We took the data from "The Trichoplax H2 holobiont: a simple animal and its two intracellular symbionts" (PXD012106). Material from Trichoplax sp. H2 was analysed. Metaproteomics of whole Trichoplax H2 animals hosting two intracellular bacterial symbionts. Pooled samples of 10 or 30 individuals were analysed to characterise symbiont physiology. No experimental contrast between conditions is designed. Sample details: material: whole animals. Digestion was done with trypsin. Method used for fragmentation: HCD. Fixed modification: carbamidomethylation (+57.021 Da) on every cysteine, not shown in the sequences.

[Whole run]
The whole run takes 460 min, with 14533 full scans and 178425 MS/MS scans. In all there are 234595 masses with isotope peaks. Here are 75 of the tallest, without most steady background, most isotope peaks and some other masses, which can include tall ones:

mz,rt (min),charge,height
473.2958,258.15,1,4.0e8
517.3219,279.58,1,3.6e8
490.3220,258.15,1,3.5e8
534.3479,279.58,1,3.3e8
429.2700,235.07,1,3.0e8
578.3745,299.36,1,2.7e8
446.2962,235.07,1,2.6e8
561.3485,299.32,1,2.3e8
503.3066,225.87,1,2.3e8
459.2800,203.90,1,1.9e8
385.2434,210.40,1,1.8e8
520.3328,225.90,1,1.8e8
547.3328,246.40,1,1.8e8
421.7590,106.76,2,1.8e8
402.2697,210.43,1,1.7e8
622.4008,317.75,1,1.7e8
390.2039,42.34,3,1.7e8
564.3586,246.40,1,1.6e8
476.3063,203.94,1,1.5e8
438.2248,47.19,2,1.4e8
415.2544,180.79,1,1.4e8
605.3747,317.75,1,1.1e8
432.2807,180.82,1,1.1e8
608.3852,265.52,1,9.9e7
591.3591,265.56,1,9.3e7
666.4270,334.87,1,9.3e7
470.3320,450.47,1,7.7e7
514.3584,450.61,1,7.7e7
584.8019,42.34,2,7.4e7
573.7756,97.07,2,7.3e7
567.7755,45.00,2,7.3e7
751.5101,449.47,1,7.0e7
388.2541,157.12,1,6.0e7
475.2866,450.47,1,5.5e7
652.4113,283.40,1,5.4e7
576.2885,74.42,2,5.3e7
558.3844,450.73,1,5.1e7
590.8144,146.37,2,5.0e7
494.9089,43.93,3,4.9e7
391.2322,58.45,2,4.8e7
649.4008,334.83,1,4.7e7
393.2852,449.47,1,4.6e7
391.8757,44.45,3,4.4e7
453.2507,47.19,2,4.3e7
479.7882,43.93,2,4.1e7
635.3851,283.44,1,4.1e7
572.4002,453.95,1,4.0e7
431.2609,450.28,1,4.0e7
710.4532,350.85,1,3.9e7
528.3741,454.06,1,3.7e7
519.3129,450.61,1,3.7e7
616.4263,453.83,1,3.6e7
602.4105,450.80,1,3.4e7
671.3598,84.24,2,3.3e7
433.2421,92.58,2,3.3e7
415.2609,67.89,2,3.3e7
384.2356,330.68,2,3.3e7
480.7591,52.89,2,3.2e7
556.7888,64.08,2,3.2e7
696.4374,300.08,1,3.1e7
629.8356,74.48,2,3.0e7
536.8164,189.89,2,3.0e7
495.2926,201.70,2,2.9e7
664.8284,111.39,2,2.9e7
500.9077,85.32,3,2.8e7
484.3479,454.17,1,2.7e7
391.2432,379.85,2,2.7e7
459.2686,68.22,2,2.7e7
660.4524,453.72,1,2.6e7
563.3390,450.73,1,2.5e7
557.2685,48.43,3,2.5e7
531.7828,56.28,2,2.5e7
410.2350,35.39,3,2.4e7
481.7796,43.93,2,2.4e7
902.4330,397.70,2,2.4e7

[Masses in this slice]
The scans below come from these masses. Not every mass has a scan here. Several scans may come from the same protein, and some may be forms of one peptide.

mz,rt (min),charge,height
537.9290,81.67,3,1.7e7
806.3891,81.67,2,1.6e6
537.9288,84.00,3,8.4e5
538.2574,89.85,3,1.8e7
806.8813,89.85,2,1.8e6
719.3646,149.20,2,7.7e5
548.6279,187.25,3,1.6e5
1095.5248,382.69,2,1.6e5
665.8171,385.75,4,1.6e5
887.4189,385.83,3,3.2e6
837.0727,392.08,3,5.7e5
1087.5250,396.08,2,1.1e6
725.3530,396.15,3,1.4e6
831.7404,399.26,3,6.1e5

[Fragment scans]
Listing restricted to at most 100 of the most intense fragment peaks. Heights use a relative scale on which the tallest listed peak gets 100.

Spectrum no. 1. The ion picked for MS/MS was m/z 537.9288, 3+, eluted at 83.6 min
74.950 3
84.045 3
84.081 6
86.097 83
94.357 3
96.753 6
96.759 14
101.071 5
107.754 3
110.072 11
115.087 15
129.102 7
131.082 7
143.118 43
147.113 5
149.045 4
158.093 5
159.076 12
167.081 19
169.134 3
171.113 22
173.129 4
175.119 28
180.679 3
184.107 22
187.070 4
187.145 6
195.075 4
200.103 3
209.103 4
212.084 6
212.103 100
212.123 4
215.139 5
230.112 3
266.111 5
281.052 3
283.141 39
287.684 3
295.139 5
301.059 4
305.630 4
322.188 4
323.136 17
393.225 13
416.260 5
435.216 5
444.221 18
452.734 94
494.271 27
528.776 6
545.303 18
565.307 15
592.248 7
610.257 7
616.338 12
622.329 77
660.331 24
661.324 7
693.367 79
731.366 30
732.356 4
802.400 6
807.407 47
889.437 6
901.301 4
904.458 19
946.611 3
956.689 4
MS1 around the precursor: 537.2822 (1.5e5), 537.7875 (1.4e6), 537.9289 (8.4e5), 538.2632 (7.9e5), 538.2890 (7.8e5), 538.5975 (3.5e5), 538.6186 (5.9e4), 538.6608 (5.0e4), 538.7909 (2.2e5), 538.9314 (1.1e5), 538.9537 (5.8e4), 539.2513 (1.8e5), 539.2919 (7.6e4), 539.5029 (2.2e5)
Suggested sequence: AHDQGTLSAADEQLR 0.99
Protein: Metallo-beta-lactamase domain-containing protein (TRIADDRAFT_37642, B3RTI2, Trichoplax adhaerens)
Ions assigned: [(84.045, "imm. E-H2O"), (86.097, "imm. L/I"), (101.071, "imm. Q"), (110.072, "imm. H"), (158.093, "y(1)-NH3"), (175.119, "y(1)"), (209.103, "b(2)"), (212.103, "internal SAA-H2O"), (230.112, "internal SAA"), (305.630, "b(6)²⁺"), (416.260, "y(3)"), (545.303, "y(4)"), (592.248, "b(6)-H2O"), (610.257, "b(6)"), (660.331, "y(5)"), (731.366, "y(6)"), (802.400, "y(7)"), (889.437, "y(8)")]

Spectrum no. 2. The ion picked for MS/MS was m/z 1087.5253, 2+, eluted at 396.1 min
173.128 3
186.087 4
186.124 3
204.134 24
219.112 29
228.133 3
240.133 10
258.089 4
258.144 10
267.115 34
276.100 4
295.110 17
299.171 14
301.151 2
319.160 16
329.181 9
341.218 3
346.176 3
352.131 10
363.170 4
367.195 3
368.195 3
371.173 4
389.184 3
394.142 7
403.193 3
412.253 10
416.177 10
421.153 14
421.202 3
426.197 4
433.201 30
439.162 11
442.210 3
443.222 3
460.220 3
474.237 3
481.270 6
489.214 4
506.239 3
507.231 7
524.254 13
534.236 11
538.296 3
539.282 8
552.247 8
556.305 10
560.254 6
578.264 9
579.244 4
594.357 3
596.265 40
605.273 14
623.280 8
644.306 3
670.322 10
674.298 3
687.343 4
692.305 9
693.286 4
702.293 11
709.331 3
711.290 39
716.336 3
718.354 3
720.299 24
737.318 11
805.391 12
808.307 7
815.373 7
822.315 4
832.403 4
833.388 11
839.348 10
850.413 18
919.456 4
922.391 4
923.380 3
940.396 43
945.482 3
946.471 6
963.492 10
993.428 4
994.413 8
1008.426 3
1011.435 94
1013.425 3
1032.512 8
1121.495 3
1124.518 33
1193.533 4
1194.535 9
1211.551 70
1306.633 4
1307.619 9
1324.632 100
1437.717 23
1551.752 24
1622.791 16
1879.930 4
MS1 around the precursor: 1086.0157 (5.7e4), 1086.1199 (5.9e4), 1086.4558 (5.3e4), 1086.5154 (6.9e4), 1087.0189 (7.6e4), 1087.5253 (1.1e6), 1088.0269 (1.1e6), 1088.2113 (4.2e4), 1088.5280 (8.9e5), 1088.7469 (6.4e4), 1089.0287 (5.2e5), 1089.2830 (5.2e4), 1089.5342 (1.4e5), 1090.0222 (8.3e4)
Suggested sequence: YMGSLANILSIATQDYNDGK 0.99
Protein: Metallo-beta-lactamase domain-containing protein (TRIADDRAFT_37642, B3RTI2, Trichoplax adhaerens)
Ions assigned: [(186.087, "internal AN"), (186.124, "y(2)-H2O"), (204.134, "y(2)"), (228.133, "internal NI"), (240.133, "internal GSL-H2O"), (258.089, "internal MGS-H2O"), (258.144, "internal GSL"), (267.115, "a(2)"), (276.100, "internal MGS"), (295.110, "b(2)"), (299.171, "internal LAN"), (301.151, "y(3)-H2O"), (319.160, "y(3)"), (329.181, "internal GSLA"), (341.218, "internal NIL"), (352.131, "b(3)"), (389.184, "internal MGSL"), (412.253, "internal LANI"), (416.177, "y(4)-NH3"), (421.153, "b(4)-H2O"), (433.201, "y(4)"), (439.162, "b(4)"), (524.254, "a(5)"), (534.236, "b(5)-H2O"), (552.247, "b(5)"), (579.244, "y(5)-NH3"), (596.265, "y(5)"), (605.273, "b(6)-H2O"), (623.280, "b(6)"), (693.286, "y(6)-H2O"), (709.331, "a(7)"), (711.290, "y(6)"), (720.299, "b(7)-NH3"), (737.318, "b(7)"), (822.315, "y(7)-NH3"), (832.403, "b(8)-H2O"), (833.388, "b(8)-NH3"), (839.348, "y(7)"), (850.413, "b(8)"), (922.391, "y(8)-H2O"), (923.380, "y(8)-NH3"), (940.396, "y(8)"), (945.482, "b(9)-H2O"), (946.471, "b(9)-NH3"), (963.492, "b(9)"), (993.428, "y(9)-H2O"), (994.413, "y(9)-NH3"), (1011.435, "y(9)"), (1032.512, "b(10)-H2O"), (1124.518, "y(10)"), (1193.533, "y(11)-H2O"), (1211.551, "y(11)"), (1306.633, "y(12)-H2O"), (1307.619, "y(12)-NH3"), (1324.632, "y(12)"), (1437.717, "y(13)"), (1551.752, "y(14)"), (1622.791, "y(15)"), (1879.930, "y(18)")]

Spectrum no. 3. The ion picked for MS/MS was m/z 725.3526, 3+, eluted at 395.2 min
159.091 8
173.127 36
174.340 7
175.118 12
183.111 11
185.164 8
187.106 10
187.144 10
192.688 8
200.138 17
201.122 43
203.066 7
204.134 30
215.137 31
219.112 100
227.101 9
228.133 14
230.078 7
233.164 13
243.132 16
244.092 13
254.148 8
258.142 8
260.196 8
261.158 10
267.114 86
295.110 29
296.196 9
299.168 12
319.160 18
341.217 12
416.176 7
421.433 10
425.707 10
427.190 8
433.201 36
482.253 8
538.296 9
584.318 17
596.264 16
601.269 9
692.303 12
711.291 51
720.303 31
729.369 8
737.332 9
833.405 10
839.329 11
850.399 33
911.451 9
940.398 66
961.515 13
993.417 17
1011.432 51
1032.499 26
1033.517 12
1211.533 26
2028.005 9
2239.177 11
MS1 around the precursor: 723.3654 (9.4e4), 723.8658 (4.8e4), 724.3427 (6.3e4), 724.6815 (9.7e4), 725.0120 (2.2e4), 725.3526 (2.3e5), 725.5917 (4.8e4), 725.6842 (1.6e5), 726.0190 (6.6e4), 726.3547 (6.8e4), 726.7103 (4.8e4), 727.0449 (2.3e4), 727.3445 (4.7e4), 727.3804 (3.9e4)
Same neutral mass as scan 2, at another charge. Shared peaks include scan 2's y(2), y(3), y(4), y(5), y(6), y(8), y(9) and y(11).
Suggested sequence: YMGSLANILSIATQDYNDGK 0.99
Protein: Metallo-beta-lactamase domain-containing protein (TRIADDRAFT_37642, B3RTI2, Trichoplax adhaerens)
Ions assigned: [(173.127, "internal SL-CO"), (183.111, "internal SL-H2O"), (187.106, "y(2)-NH3"), (200.138, "internal NI-CO"), (201.122, "internal SL"), (204.134, "y(2)"), (228.133, "internal NI"), (230.078, "internal ND"), (244.092, "internal QD"), (258.142, "internal GSL"), (267.114, "a(2)"), (295.110, "b(2)"), (299.168, "internal LAN"), (319.160, "y(3)"), (341.217, "internal NIL"), (416.176, "y(4)-NH3"), (433.201, "y(4)"), (596.264, "y(5)"), (711.291, "y(6)"), (720.303, "b(7)-NH3"), (737.332, "b(7)"), (850.399, "b(8)"), (940.398, "y(8)"), (993.417, "y(9)-H2O"), (1011.432, "y(9)"), (1211.533, "y(11)")]

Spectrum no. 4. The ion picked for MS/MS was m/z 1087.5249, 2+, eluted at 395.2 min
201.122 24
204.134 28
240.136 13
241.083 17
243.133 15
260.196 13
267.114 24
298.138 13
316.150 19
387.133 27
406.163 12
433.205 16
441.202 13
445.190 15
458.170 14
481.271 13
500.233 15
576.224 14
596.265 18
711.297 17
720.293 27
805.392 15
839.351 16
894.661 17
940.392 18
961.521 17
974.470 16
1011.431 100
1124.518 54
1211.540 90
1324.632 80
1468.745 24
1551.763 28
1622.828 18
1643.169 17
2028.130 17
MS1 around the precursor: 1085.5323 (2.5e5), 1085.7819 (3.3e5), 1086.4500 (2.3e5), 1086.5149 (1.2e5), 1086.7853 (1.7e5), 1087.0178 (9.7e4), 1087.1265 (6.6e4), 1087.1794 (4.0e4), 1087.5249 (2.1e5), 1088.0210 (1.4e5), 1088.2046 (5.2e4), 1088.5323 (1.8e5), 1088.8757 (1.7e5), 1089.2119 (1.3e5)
Same neutral mass as scan 3, at another charge and at about the same time. Recurring here: scan 3's y(2), y(4), y(5), y(6), y(8), y(9) and y(11).
Suggested sequence: YMGSLANILSIATQDYNDGK 0.99
Protein: Metallo-beta-lactamase domain-containing protein (TRIADDRAFT_37642, B3RTI2, Trichoplax adhaerens)
Ions assigned: [(201.122, "internal SL"), (204.134, "y(2)"), (267.114, "a(2)"), (433.205, "y(4)"), (596.265, "y(5)"), (711.297, "y(6)"), (720.293, "b(7)-NH3"), (839.351, "y(7)"), (940.392, "y(8)"), (1011.431, "y(9)"), (1124.518, "y(10)"), (1211.540, "y(11)"), (1324.632, "y(12)"), (1551.763, "y(14)"), (1622.828, "y(15)")]

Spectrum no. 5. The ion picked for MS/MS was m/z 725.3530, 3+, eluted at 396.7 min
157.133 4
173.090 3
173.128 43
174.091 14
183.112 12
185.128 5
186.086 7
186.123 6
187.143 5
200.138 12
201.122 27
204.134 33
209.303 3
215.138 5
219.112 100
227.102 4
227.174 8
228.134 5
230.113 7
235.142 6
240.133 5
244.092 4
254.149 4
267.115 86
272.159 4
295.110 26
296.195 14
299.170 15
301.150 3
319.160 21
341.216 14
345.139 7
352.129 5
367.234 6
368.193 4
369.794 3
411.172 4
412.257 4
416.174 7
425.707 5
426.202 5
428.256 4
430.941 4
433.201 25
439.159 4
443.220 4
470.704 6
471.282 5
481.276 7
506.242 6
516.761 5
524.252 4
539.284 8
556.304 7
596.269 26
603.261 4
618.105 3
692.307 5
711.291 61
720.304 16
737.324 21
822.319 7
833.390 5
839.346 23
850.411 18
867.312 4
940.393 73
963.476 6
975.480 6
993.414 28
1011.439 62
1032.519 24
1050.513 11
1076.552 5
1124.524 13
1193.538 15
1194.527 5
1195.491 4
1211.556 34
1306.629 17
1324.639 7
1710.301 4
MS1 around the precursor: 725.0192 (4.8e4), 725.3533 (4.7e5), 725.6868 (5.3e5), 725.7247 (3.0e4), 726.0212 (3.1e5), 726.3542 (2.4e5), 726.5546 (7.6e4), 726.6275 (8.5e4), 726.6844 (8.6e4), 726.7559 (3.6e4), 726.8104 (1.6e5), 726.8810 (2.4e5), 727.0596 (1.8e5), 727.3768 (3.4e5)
Same neutral mass as scan 2, in a different charge state. Recurring here: scan 2's y(5), y(6), y(7), y(8), y(9), y(10), y(11) and y(12).
Suggested sequence: YMGSLANILSIATQDYNDGK 0.99
Protein: Metallo-beta-lactamase domain-containing protein (TRIADDRAFT_37642, B3RTI2, Trichoplax adhaerens)
Ions assigned: [(157.133, "internal LA-CO"), (173.090, "internal AT"), (173.128, "internal SL-CO"), (183.112, "internal SL-H2O"), (185.128, "internal LA"), (186.086, "internal AN"), (186.123, "y(2)-H2O"), (200.138, "internal NI-CO"), (201.122, "internal SL"), (204.134, "y(2)"), (227.174, "internal IL"), (228.134, "internal NI"), (230.113, "internal TQ"), (244.092, "internal QD"), (254.149, "internal SLA-H2O"), (267.115, "a(2)"), (272.159, "internal SLA"), (295.110, "b(2)"), (299.170, "internal LAN"), (301.150, "y(3)-H2O"), (319.160, "y(3)"), (341.216, "internal NIL"), (345.139, "internal TQD"), (352.129, "b(3)"), (411.172, "y(7)-H2O²⁺"), (412.257, "internal LANI"), (416.174, "y(4)-NH3"), (433.201, "y(4)"), (439.159, "b(4)"), (470.704, "y(8)²⁺"), (596.269, "y(5)"), (711.291, "y(6)"), (720.304, "b(7)-NH3"), (737.324, "b(7)"), (822.319, "y(7)-NH3"), (833.390, "b(8)-NH3"), (839.346, "y(7)"), (850.411, "b(8)"), (940.393, "y(8)"), (993.414, "y(9)-H2O"), (1011.439, "y(9)"), (1032.519, "b(10)-H2O"), (1050.513, "b(10)"), (1124.524, "y(10)"), (1193.538, "y(11)-H2O"), (1194.527, "y(11)-NH3"), (1211.556, "y(11)"), (1306.629, "y(12)-H2O"), (1324.639, "y(12)")]

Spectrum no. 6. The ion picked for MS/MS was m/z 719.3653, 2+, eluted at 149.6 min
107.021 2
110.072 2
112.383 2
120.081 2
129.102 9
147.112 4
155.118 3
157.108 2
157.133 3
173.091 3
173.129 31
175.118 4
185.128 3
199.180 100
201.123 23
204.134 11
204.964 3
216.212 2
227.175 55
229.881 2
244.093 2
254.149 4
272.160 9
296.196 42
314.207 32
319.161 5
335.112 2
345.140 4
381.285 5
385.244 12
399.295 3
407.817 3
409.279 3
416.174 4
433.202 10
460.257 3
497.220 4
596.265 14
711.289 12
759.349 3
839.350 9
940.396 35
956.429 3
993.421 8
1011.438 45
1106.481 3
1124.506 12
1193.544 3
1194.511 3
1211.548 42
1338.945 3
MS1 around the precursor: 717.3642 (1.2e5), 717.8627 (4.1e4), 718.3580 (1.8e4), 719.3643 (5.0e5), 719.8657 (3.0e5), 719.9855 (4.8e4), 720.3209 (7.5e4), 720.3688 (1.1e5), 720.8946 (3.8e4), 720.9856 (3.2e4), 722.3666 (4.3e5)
Relative to scan 4, the neutral mass is about 736.32 Da lighter. Recurring here: that scan's y(2), y(4), y(5), y(6), y(7), y(8), y(9) and y(11).
Suggested sequence: ILSIATQDYNDGK 0.99
Protein: Metallo-beta-lactamase domain-containing protein (TRIADDRAFT_37642, B3RTI2, Trichoplax adhaerens)
Ions assigned: [(129.102, "y(1)-H2O"), (147.112, "y(1)"), (157.133, "internal IA-CO"), (173.091, "internal AT"), (173.129, "internal LS-CO"), (185.128, "internal IA"), (199.180, "a(2)"), (201.123, "internal LS"), (204.134, "y(2)"), (227.175, "b(2)"), (244.093, "internal QD"), (254.149, "internal SIA-H2O"), (272.160, "internal SIA"), (296.196, "b(3)-H2O"), (314.207, "b(3)"), (319.161, "y(3)"), (345.140, "internal TQD"), (385.244, "internal LSIA"), (409.279, "b(4)-H2O"), (416.174, "y(4)-NH3"), (433.202, "y(4)"), (497.220, "y(9)-H2O²⁺"), (596.265, "y(5)"), (711.289, "y(6)"), (839.350, "y(7)"), (940.396, "y(8)"), (993.421, "y(9)-H2O"), (1011.438, "y(9)"), (1193.544, "y(11)-H2O"), (1211.548, "y(11)")]

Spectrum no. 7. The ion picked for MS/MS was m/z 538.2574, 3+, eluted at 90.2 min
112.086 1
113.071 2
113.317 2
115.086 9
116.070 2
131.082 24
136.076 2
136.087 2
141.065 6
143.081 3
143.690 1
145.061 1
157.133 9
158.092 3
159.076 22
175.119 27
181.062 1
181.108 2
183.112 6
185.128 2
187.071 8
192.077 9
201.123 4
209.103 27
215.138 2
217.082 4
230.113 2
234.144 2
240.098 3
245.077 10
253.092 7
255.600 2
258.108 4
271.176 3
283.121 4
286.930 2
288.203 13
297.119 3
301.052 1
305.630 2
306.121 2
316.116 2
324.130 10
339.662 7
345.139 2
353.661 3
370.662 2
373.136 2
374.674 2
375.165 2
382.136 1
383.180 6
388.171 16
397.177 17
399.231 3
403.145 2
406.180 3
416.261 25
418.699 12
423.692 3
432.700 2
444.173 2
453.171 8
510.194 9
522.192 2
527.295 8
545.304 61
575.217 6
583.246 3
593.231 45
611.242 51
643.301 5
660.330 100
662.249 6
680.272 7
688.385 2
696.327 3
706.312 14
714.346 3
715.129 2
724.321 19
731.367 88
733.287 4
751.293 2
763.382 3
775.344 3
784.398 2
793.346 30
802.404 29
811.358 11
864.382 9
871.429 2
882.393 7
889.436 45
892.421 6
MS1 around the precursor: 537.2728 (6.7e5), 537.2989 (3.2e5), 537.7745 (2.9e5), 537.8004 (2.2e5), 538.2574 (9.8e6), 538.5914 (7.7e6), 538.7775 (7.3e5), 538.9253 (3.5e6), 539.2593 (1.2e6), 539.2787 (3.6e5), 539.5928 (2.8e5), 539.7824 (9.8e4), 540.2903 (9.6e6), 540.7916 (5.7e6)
Relative to scan 1, the neutral mass is about 0.99 Da heavier. The peaks in common include scan 1's b(2), y(1), y(3), y(4), y(5), y(6), y(7) and y(8). Shifted by that mass, divided by the ion's charge: scan 1's b(6) to 611.242, b(6)²⁺ to 306.121.
Suggested sequence: AHDQ[+0.9840]GTLSAADEQLR 0.99
Protein: Metallo-beta-lactamase domain-containing protein (TRIADDRAFT_37642, B3RTI2, Trichoplax adhaerens)
Ions assigned: [(112.086, "imm. R-NH3"), (115.086, "internal AA-CO"), (131.082, "internal GT-CO"), (141.065, "internal GT-H2O"), (143.081, "internal AA"), (158.092, "y(1)-NH3"), (159.076, "internal GT"), (175.119, "y(1)"), (181.108, "a(2)"), (183.112, "internal LS-H2O"), (187.071, "internal Q[+0.9840]G"), (201.123, "internal LS"), (209.103, "b(2)"), (215.138, "internal TL"), (217.082, "internal DQ[+0.9840]-CO"), (230.113, "internal SAA"), (240.098, "internal EQ-H2O"), (245.077, "internal DQ[+0.9840]"), (253.092, "internal HD"), (255.600, "b(5)²⁺"), (258.108, "internal EQ"), (271.176, "y(2)-NH3"), (288.203, "y(2)"), (297.119, "b(6)-H2O²⁺"), (306.121, "b(6)²⁺"), (316.116, "internal ADE"), (324.130, "b(3)"), (345.139, "internal SAAD"), (353.661, "b(7)-H2O²⁺"), (373.136, "internal DEQ"), (382.136, "internal HDQ[+0.9840]"), (397.177, "b(8)-H2O²⁺"), (399.231, "y(3)-NH3"), (403.145, "internal DQ[+0.9840]GT"), (406.180, "b(8)²⁺"), (416.261, "y(3)"), (432.700, "b(9)-H2O²⁺"), (444.173, "internal ADEQ"), (453.171, "b(4)"), (510.194, "b(5)"), (527.295, "y(4)-H2O"), (545.304, "y(4)"), (583.246, "a(6)"), (593.231, "b(6)-H2O"), (611.242, "b(6)"), (643.301, "y(5)-NH3"), (660.330, "y(5)"), (696.327, "a(7)"), (706.312, "b(7)-H2O"), (714.346, "y(6)-NH3"), (724.321, "b(7)"), (731.367, "y(6)"), (784.398, "y(7)-H2O"), (793.346, "b(8)-H2O"), (802.404, "y(7)"), (811.358, "b(8)"), (864.382, "b(9)-H2O"), (871.429, "y(8)-H2O"), (882.393, "b(9)"), (889.436, "y(8)")]

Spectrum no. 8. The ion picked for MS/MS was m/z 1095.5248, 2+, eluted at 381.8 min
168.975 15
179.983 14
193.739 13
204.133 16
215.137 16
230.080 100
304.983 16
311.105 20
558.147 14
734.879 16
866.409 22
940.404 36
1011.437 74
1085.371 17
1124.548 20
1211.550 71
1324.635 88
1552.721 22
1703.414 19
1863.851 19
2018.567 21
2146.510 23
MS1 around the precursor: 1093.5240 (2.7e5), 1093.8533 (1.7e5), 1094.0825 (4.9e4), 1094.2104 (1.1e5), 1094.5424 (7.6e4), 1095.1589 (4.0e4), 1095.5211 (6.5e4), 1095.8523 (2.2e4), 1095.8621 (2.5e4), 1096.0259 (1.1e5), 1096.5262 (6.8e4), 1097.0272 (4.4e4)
Relative to scan 5, the neutral mass is about 16.00 Da heavier. The peaks in common include that scan's y(2), y(8), y(9), y(11) and y(12). Shifted by that mass: scan 5's b(2) to 311.105, b(8) to 866.409.
Suggested sequence: YM[+15.9949]GSLANILSIATQDYNDGK 0.90
Protein: Metallo-beta-lactamase domain-containing protein (TRIADDRAFT_37642, B3RTI2, Trichoplax adhaerens)
Ions assigned: [(204.133, "y(2)"), (311.105, "b(2)"), (866.409, "b(8)"), (940.404, "y(8)"), (1011.437, "y(9)"), (1211.550, "y(11)"), (1324.635, "y(12)")]

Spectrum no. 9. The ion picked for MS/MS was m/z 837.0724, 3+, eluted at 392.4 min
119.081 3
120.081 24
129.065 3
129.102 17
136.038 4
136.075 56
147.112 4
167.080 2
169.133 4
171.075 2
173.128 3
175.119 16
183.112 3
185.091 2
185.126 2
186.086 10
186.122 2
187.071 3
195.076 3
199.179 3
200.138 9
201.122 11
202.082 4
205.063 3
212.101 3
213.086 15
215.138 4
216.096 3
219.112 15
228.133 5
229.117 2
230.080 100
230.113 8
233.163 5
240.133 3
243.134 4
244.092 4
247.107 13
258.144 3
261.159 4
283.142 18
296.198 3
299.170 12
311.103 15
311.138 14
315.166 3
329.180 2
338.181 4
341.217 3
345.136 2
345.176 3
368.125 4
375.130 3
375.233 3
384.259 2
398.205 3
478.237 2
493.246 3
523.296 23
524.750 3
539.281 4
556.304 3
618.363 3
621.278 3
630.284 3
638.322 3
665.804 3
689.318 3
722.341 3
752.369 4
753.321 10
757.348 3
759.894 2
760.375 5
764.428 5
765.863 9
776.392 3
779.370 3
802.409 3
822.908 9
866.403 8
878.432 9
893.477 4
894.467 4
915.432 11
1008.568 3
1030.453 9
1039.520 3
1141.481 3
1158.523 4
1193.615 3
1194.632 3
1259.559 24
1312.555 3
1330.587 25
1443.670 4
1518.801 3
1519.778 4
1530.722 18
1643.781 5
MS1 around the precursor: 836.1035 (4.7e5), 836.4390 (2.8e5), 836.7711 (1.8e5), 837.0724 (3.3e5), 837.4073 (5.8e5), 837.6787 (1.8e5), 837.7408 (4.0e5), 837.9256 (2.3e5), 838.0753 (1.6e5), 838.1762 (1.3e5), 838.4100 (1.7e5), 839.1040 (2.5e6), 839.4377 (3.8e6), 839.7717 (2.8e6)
Against scan 8, the neutral mass is about 319.16 Da heavier. The peaks in common include scan 8's b(2) and b(8). Shifted by that mass: that scan's y(2) to 523.296 (y(4) here), y(8) to 1259.559 (y(10) here), y(9) to 1330.587 (y(11) here), y(11) to 1530.722 (y(13) here), y(12) to 1643.781 (y(14) here).
Suggested sequence: YM[+15.9949]GSLANILSIATQDYNDGKYR 0.99
Protein: Metallo-beta-lactamase domain-containing protein (TRIADDRAFT_37642, B3RTI2, Trichoplax adhaerens)
Ions assigned: [(136.075, "imm. Y"), (175.119, "y(1)"), (240.133, "internal GSL-H2O"), (247.107, "b(2)-CH4SO"), (258.144, "internal GSL"), (299.170, "internal LAN"), (311.103, "b(2)"), (329.180, "internal GSLA"), (338.181, "y(2)"), (341.217, "internal NIL"), (345.136, "internal TQD"), (368.125, "b(3)"), (523.296, "y(4)"), (621.278, "b(6)-H2O"), (630.284, "y(10)²⁺"), (638.322, "y(5)"), (665.804, "y(11)²⁺"), (689.318, "b(7)-CH4SO"), (722.341, "y(12)²⁺"), (752.369, "y(6)"), (753.321, "b(7)"), (757.348, "y(13)-NH3²⁺"), (765.863, "y(13)²⁺"), (802.409, "b(8)-CH4SO"), (866.403, "b(8)"), (915.432, "y(7)"), (1030.453, "y(8)"), (1141.481, "y(9)-NH3"), (1158.523, "y(9)"), (1259.559, "y(10)"), (1330.587, "y(11)"), (1443.670, "y(12)"), (1530.722, "y(13)"), (1643.781, "y(14)")]

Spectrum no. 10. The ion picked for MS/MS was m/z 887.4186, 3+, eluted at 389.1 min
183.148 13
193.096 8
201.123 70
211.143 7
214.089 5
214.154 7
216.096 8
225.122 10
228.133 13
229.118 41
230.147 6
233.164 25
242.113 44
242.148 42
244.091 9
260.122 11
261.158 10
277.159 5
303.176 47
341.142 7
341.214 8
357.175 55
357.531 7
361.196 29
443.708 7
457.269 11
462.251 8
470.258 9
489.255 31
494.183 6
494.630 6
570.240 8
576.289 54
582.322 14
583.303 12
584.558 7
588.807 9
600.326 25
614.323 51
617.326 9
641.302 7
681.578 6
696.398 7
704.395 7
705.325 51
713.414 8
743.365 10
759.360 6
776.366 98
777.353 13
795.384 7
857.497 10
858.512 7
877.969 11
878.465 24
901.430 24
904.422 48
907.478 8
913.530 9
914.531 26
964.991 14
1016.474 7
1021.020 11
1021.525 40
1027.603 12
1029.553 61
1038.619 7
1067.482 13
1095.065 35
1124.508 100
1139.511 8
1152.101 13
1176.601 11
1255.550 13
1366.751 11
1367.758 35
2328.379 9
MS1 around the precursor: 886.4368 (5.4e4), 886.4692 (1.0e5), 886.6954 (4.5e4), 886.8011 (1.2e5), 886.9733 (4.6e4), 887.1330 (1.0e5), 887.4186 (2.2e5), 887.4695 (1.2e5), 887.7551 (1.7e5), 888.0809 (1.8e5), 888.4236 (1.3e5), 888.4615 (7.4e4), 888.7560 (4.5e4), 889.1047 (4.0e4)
Suggested sequence: TSAINLLANTYDQMGYQAESGAWR 0.99
Protein: Metallo-beta-lactamase domain-containing protein (TRIADDRAFT_37642, B3RTI2, Trichoplax adhaerens)
Ions assigned: [(216.096, "internal SGA"), (242.113, "b(3)-H2O"), (260.122, "b(3)"), (341.214, "internal INL"), (361.196, "y(2)"), (443.708, "y(8)-H2O²⁺"), (489.255, "y(4)"), (494.183, "internal NTYD"), (576.289, "y(5)"), (582.322, "b(6)-H2O"), (583.303, "b(6)-NH3"), (600.326, "b(6)"), (696.398, "b(7)-NH3"), (705.325, "y(6)"), (713.414, "b(7)"), (776.366, "y(7)"), (904.422, "y(8)"), (1067.482, "y(9)"), (1124.508, "y(10)"), (1255.550, "y(11)")]

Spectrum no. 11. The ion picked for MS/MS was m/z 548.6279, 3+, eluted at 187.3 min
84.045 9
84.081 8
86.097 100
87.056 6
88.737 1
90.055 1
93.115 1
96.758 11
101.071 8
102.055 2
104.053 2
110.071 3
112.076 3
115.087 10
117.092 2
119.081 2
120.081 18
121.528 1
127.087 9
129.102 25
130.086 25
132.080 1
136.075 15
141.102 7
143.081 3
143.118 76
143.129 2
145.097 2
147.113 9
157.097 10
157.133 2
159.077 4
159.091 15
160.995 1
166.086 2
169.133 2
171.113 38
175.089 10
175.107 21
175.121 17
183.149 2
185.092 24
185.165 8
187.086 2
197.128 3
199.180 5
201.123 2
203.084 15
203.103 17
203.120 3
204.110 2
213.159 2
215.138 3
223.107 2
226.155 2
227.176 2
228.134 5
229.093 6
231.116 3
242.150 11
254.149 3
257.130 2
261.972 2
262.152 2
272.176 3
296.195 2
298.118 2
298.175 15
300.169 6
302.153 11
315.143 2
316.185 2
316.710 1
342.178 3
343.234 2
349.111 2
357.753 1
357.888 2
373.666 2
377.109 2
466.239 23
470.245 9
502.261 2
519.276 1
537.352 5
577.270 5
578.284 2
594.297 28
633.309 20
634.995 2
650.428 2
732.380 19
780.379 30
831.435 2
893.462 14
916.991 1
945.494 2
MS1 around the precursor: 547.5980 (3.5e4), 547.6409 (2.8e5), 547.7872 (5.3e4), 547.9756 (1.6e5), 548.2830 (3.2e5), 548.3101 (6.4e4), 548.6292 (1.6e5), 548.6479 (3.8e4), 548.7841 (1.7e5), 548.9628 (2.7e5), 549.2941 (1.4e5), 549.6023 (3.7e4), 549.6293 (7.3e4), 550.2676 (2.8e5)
Suggested sequence: AVAMVLNNVVYGTHR 0.99
Protein: Metallo-beta-lactamase domain-containing protein (TRIADDRAFT_37642, B3RTI2, Trichoplax adhaerens)
Ions assigned: [(86.097, "imm. L/I"), (87.056, "imm. N"), (104.053, "imm. M"), (110.071, "imm. H"), (136.075, "imm. Y"), (143.118, "a(2)"), (171.113, "b(2)"), (175.121, "y(1)"), (242.150, "b(3)"), (302.153, "internal VAM"), (342.178, "internal LNN"), (470.245, "y(4)"), (633.309, "y(5)"), (732.380, "y(6)"), (831.435, "y(7)"), (945.494, "y(8)")]
Another precursor seems to contribute: TTLWQGFSR, charge 2, m/z 548.28; its peaks: b(2) 203.103, y(2) 262.152, b(3) 316.185, y(4) 466.239, y(5) 594.297, y(6) 780.379, y(7) 893.462

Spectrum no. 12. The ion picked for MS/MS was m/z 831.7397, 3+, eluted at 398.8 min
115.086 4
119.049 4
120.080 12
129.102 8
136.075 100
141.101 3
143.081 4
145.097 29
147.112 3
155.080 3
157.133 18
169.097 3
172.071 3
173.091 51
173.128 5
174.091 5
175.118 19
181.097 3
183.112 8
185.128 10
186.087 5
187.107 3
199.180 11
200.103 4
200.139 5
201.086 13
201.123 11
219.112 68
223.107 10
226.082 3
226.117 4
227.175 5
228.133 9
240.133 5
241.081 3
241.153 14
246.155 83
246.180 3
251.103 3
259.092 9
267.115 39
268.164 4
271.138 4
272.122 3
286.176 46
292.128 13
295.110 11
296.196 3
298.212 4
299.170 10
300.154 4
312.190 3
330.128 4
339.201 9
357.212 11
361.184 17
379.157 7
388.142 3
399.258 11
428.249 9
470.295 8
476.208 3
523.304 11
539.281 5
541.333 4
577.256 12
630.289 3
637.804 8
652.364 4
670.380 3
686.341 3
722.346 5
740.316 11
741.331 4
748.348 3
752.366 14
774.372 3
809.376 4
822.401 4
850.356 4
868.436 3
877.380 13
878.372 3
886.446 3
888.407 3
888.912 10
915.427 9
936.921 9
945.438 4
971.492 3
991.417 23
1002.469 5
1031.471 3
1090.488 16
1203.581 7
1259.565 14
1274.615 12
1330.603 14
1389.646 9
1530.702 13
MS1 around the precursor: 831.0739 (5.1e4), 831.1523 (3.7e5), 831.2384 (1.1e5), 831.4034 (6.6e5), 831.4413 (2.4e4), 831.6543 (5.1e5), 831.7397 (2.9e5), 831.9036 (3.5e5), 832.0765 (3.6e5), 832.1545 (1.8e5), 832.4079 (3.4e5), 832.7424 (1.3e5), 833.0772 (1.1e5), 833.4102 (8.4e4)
Compared with scan 9, this peptide measures about 16.00 Da lighter. The peaks in common include scan 9's y(4), y(6), y(7), y(10), y(10)²⁺, y(11), y(12)²⁺ and y(13). Moved by the same mass: scan 9's b(2) to 295.110.
Suggested sequence: YMGSLANILSIATQDYNDGKYR 0.99
Protein: Metallo-beta-lactamase domain-containing protein (TRIADDRAFT_37642, B3RTI2, Trichoplax adhaerens)
Ions assigned: [(136.075, "imm. Y"), (175.118, "y(1)"), (267.115, "a(2)"), (268.164, "internal IAT-H2O"), (286.176, "internal IAT"), (295.110, "b(2)"), (299.170, "internal LAN"), (428.249, "internal NILS"), (523.304, "y(4)"), (630.289, "y(10)²⁺"), (722.346, "y(12)²⁺"), (752.366, "y(6)"), (822.401, "y(14)²⁺"), (915.427, "y(7)"), (971.492, "y(17)²⁺"), (1259.565, "y(10)"), (1330.603, "y(11)"), (1530.702, "y(13)")]

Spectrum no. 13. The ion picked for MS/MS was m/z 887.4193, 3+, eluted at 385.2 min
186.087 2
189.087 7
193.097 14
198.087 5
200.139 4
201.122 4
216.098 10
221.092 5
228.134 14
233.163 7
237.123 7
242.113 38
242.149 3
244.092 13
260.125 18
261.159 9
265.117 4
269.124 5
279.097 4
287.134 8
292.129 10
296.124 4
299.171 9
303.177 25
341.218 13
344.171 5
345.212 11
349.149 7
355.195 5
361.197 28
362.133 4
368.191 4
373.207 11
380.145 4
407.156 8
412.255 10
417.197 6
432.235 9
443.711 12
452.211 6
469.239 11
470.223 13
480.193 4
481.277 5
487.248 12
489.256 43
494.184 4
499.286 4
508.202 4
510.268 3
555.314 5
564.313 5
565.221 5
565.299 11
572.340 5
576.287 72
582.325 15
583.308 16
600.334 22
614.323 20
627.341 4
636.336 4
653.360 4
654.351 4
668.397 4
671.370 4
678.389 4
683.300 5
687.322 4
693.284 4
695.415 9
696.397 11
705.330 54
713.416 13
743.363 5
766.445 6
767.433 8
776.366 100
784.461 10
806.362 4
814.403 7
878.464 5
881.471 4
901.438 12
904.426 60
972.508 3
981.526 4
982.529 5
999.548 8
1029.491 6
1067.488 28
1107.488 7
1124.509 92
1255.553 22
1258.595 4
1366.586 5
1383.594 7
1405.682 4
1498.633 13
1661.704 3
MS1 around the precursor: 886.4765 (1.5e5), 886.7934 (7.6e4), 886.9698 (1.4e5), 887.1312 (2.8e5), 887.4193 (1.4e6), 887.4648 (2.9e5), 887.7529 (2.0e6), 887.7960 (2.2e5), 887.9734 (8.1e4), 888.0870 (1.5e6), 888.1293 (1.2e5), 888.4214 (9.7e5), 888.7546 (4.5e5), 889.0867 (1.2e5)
The same precursor as scan 10, but 4 min earlier. The peaks in common include that scan's y(4), y(5), y(6), y(7), y(8), y(9), y(10) and y(11).
Suggested sequence: TSAINLLANTYDQMGYQAESGAWR 0.99
Protein: Metallo-beta-lactamase domain-containing protein (TRIADDRAFT_37642, B3RTI2, Trichoplax adhaerens)
Ions assigned: [(186.087, "internal AN"), (189.087, "b(2)"), (193.097, "internal GY-CO"), (198.087, "internal NT-H2O"), (200.139, "internal IN-CO"), (216.098, "internal NT"), (221.092, "internal GY"), (228.134, "internal IN"), (237.123, "internal TY-CO"), (242.113, "b(3)-H2O"), (244.092, "internal DQ"), (260.125, "b(3)"), (265.117, "internal TY"), (269.124, "internal ANT-H2O"), (279.097, "internal YD"), (287.134, "internal ANT"), (292.129, "internal YQ"), (299.171, "internal AIN"), (341.218, "internal INL"), (344.171, "y(2)-NH3"), (345.212, "a(4)"), (349.149, "internal GYQ"), (355.195, "b(4)-H2O"), (361.197, "y(2)"), (362.133, "internal TYD-H2O"), (373.207, "b(4)"), (380.145, "internal TYD"), (407.156, "internal YDQ"), (412.255, "internal AINL"), (432.235, "y(3)"), (443.711, "y(8)-H2O²⁺"), (469.239, "b(5)-H2O"), (470.223, "b(5)-NH3"), (480.193, "internal QMGY"), (487.248, "b(5)"), (489.256, "y(4)"), (494.184, "internal NTYD"), (508.202, "internal TYDQ"), (572.340, "a(6)"), (576.287, "y(5)"), (582.325, "b(6)-H2O"), (583.308, "b(6)-NH3"), (600.334, "b(6)"), (683.300, "y(12)-H2O²⁺"), (687.322, "y(6)-H2O"), (696.397, "b(7)-NH3"), (705.330, "y(6)"), (713.416, "b(7)"), (766.445, "b(8)-H2O"), (767.433, "b(8)-NH3"), (776.366, "y(7)"), (784.461, "b(8)"), (881.471, "b(9)-NH3"), (904.426, "y(8)"), (981.526, "b(10)-H2O"), (982.529, "b(10)-H2O+i"), (999.548, "b(10)"), (1067.488, "y(9)"), (1107.488, "y(10)-NH3"), (1124.509, "y(10)"), (1255.553, "y(11)"), (1366.586, "y(12)-NH3"), (1405.682, "b(13)"), (1498.633, "y(13)"), (1661.704, "y(14)")]

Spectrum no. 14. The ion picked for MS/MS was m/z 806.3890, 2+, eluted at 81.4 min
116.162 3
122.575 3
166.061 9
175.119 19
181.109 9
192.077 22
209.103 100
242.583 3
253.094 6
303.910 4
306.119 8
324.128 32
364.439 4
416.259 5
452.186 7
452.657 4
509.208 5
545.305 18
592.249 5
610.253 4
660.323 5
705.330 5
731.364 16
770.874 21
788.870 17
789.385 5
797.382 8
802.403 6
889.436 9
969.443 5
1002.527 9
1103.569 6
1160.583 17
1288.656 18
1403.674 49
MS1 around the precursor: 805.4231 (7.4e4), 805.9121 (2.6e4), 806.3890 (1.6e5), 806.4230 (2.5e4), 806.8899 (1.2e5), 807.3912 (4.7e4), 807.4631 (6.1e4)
The same neutral mass as scan 1, at another charge, but 2 min earlier. The peaks in common include that scan's b(6), y(1), y(3), y(4), y(5), y(6), y(7) and y(8).
Suggested sequence: AHDQGTLSAADEQLR 0.99
Protein: Metallo-beta-lactamase domain-containing protein (TRIADDRAFT_37642, B3RTI2, Trichoplax adhaerens)
Ions assigned: [(175.119, "y(1)"), (181.109, "a(2)"), (209.103, "b(2)"), (253.094, "internal HD"), (306.119, "b(3)-H2O"), (324.128, "b(3)"), (416.259, "y(3)"), (452.186, "b(4)"), (509.208, "b(5)"), (545.305, "y(4)"), (592.249, "b(6)-H2O"), (610.253, "b(6)"), (660.323, "y(5)"), (705.330, "b(7)-H2O"), (731.364, "y(6)"), (770.874, "y(14)²⁺"), (797.382, "precursor-H2O²⁺"), (802.403, "y(7)"), (889.436, "y(8)"), (1002.527, "y(9)"), (1103.569, "y(10)"), (1160.583, "y(11)"), (1288.656, "y(12)"), (1403.674, "y(13)")]

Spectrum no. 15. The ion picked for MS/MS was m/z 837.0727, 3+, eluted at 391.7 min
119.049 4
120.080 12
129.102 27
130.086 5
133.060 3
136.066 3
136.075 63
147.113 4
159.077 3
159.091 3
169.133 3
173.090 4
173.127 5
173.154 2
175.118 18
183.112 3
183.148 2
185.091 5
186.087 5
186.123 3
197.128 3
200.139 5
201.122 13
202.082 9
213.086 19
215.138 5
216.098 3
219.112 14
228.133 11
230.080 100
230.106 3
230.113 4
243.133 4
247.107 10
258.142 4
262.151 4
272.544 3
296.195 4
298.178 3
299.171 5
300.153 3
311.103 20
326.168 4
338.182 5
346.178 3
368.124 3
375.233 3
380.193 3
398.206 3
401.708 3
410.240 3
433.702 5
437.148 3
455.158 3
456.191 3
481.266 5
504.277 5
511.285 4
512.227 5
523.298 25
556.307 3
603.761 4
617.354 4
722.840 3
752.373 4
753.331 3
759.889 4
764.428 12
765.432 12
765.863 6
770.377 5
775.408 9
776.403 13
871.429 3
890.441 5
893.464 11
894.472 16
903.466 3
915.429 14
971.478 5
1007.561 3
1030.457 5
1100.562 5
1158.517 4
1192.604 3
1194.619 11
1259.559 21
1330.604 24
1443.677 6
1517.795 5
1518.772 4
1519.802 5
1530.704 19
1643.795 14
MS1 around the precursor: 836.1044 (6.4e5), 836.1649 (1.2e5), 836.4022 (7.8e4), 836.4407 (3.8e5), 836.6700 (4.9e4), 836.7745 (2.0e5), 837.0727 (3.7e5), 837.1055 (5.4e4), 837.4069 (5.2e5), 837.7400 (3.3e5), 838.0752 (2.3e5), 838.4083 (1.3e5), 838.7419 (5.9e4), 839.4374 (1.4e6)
Same precursor as scan 9. Recurring here: that scan's y(8), y(9), y(10), y(11), y(12), y(13), y(13)²⁺ and y(14).
Suggested sequence: YM[+15.9949]GSLANILSIATQDYNDGKYR 0.99
Protein: Metallo-beta-lactamase domain-containing protein (TRIADDRAFT_37642, B3RTI2, Trichoplax adhaerens)
Ions assigned: [(136.075, "imm. Y"), (175.118, "y(1)"), (247.107, "b(2)-CH4SO"), (258.142, "internal GSL"), (262.151, "y(4)²⁺"), (299.171, "internal LAN"), (311.103, "b(2)"), (338.182, "y(2)"), (368.124, "b(3)"), (437.148, "b(4)-H2O"), (455.158, "b(4)"), (523.298, "y(4)"), (752.373, "y(6)"), (753.331, "b(7)"), (765.863, "y(13)²⁺"), (915.429, "y(7)"), (971.478, "y(17)²⁺"), (1030.457, "y(8)"), (1158.517, "y(9)"), (1259.559, "y(10)"), (1330.604, "y(11)"), (1443.677, "y(12)"), (1530.704, "y(13)"), (1643.795, "y(14)")]
Another precursor seems to contribute: TDKFPVSNVPDLGEIEFIELSR, charge 3, m/z 835.77; its peaks: y(3) 375.233, y(4) 504.277, y(6) 764.428, y(7) 893.464

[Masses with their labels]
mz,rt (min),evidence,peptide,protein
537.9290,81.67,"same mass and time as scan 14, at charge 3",AHDQGTLSAADEQLR,Metallo-beta-lactamase domain-containing protein (B3RTI2)
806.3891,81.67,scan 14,AHDQGTLSAADEQLR,Metallo-beta-lactamase domain-containing protein (B3RTI2)
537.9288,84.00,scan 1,AHDQGTLSAADEQLR,Metallo-beta-lactamase domain-containing protein (B3RTI2)
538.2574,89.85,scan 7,AHDQ[+0.9840]GTLSAADEQLR,Metallo-beta-lactamase domain-containing protein (B3RTI2)
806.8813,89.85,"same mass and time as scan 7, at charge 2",AHDQ[+0.9840]GTLSAADEQLR,Metallo-beta-lactamase domain-containing protein (B3RTI2)
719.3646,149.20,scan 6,ILSIATQDYNDGK,Metallo-beta-lactamase domain-containing protein (B3RTI2)
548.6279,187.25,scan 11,AVAMVLNNVVYGTHR,Metallo-beta-lactamase domain-containing protein (B3RTI2)
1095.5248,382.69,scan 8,YM[+15.9949]GSLANILSIATQDYNDGK,Metallo-beta-lactamase domain-containing protein (B3RTI2)
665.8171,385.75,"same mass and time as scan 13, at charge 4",TSAINLLANTYDQMGYQAESGAWR,Metallo-beta-lactamase domain-containing protein (B3RTI2)
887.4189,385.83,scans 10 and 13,TSAINLLANTYDQMGYQAESGAWR,Metallo-beta-lactamase domain-containing protein (B3RTI2)
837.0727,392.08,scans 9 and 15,YM[+15.9949]GSLANILSIATQDYNDGKYR,Metallo-beta-lactamase domain-containing protein (B3RTI2)
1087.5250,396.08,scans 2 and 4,YMGSLANILSIATQDYNDGK,Metallo-beta-lactamase domain-containing protein (B3RTI2)
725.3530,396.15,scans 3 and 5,YMGSLANILSIATQDYNDGK,Metallo-beta-lactamase domain-containing protein (B3RTI2)
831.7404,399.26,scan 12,YMGSLANILSIATQDYNDGKYR,Metallo-beta-lactamase domain-containing protein (B3RTI2)

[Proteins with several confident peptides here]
- Scans 1, 2, 3, 4, 5, 6, 7, 8, 9, 10, 11, 12, 13, 14 and 15: 6 peptides of Metallo-beta-lactamase domain-containing protein (TRIADDRAFT_37642, B3RTI2, Trichoplax adhaerens). These scans cover residues 453-528 of its 697 residues.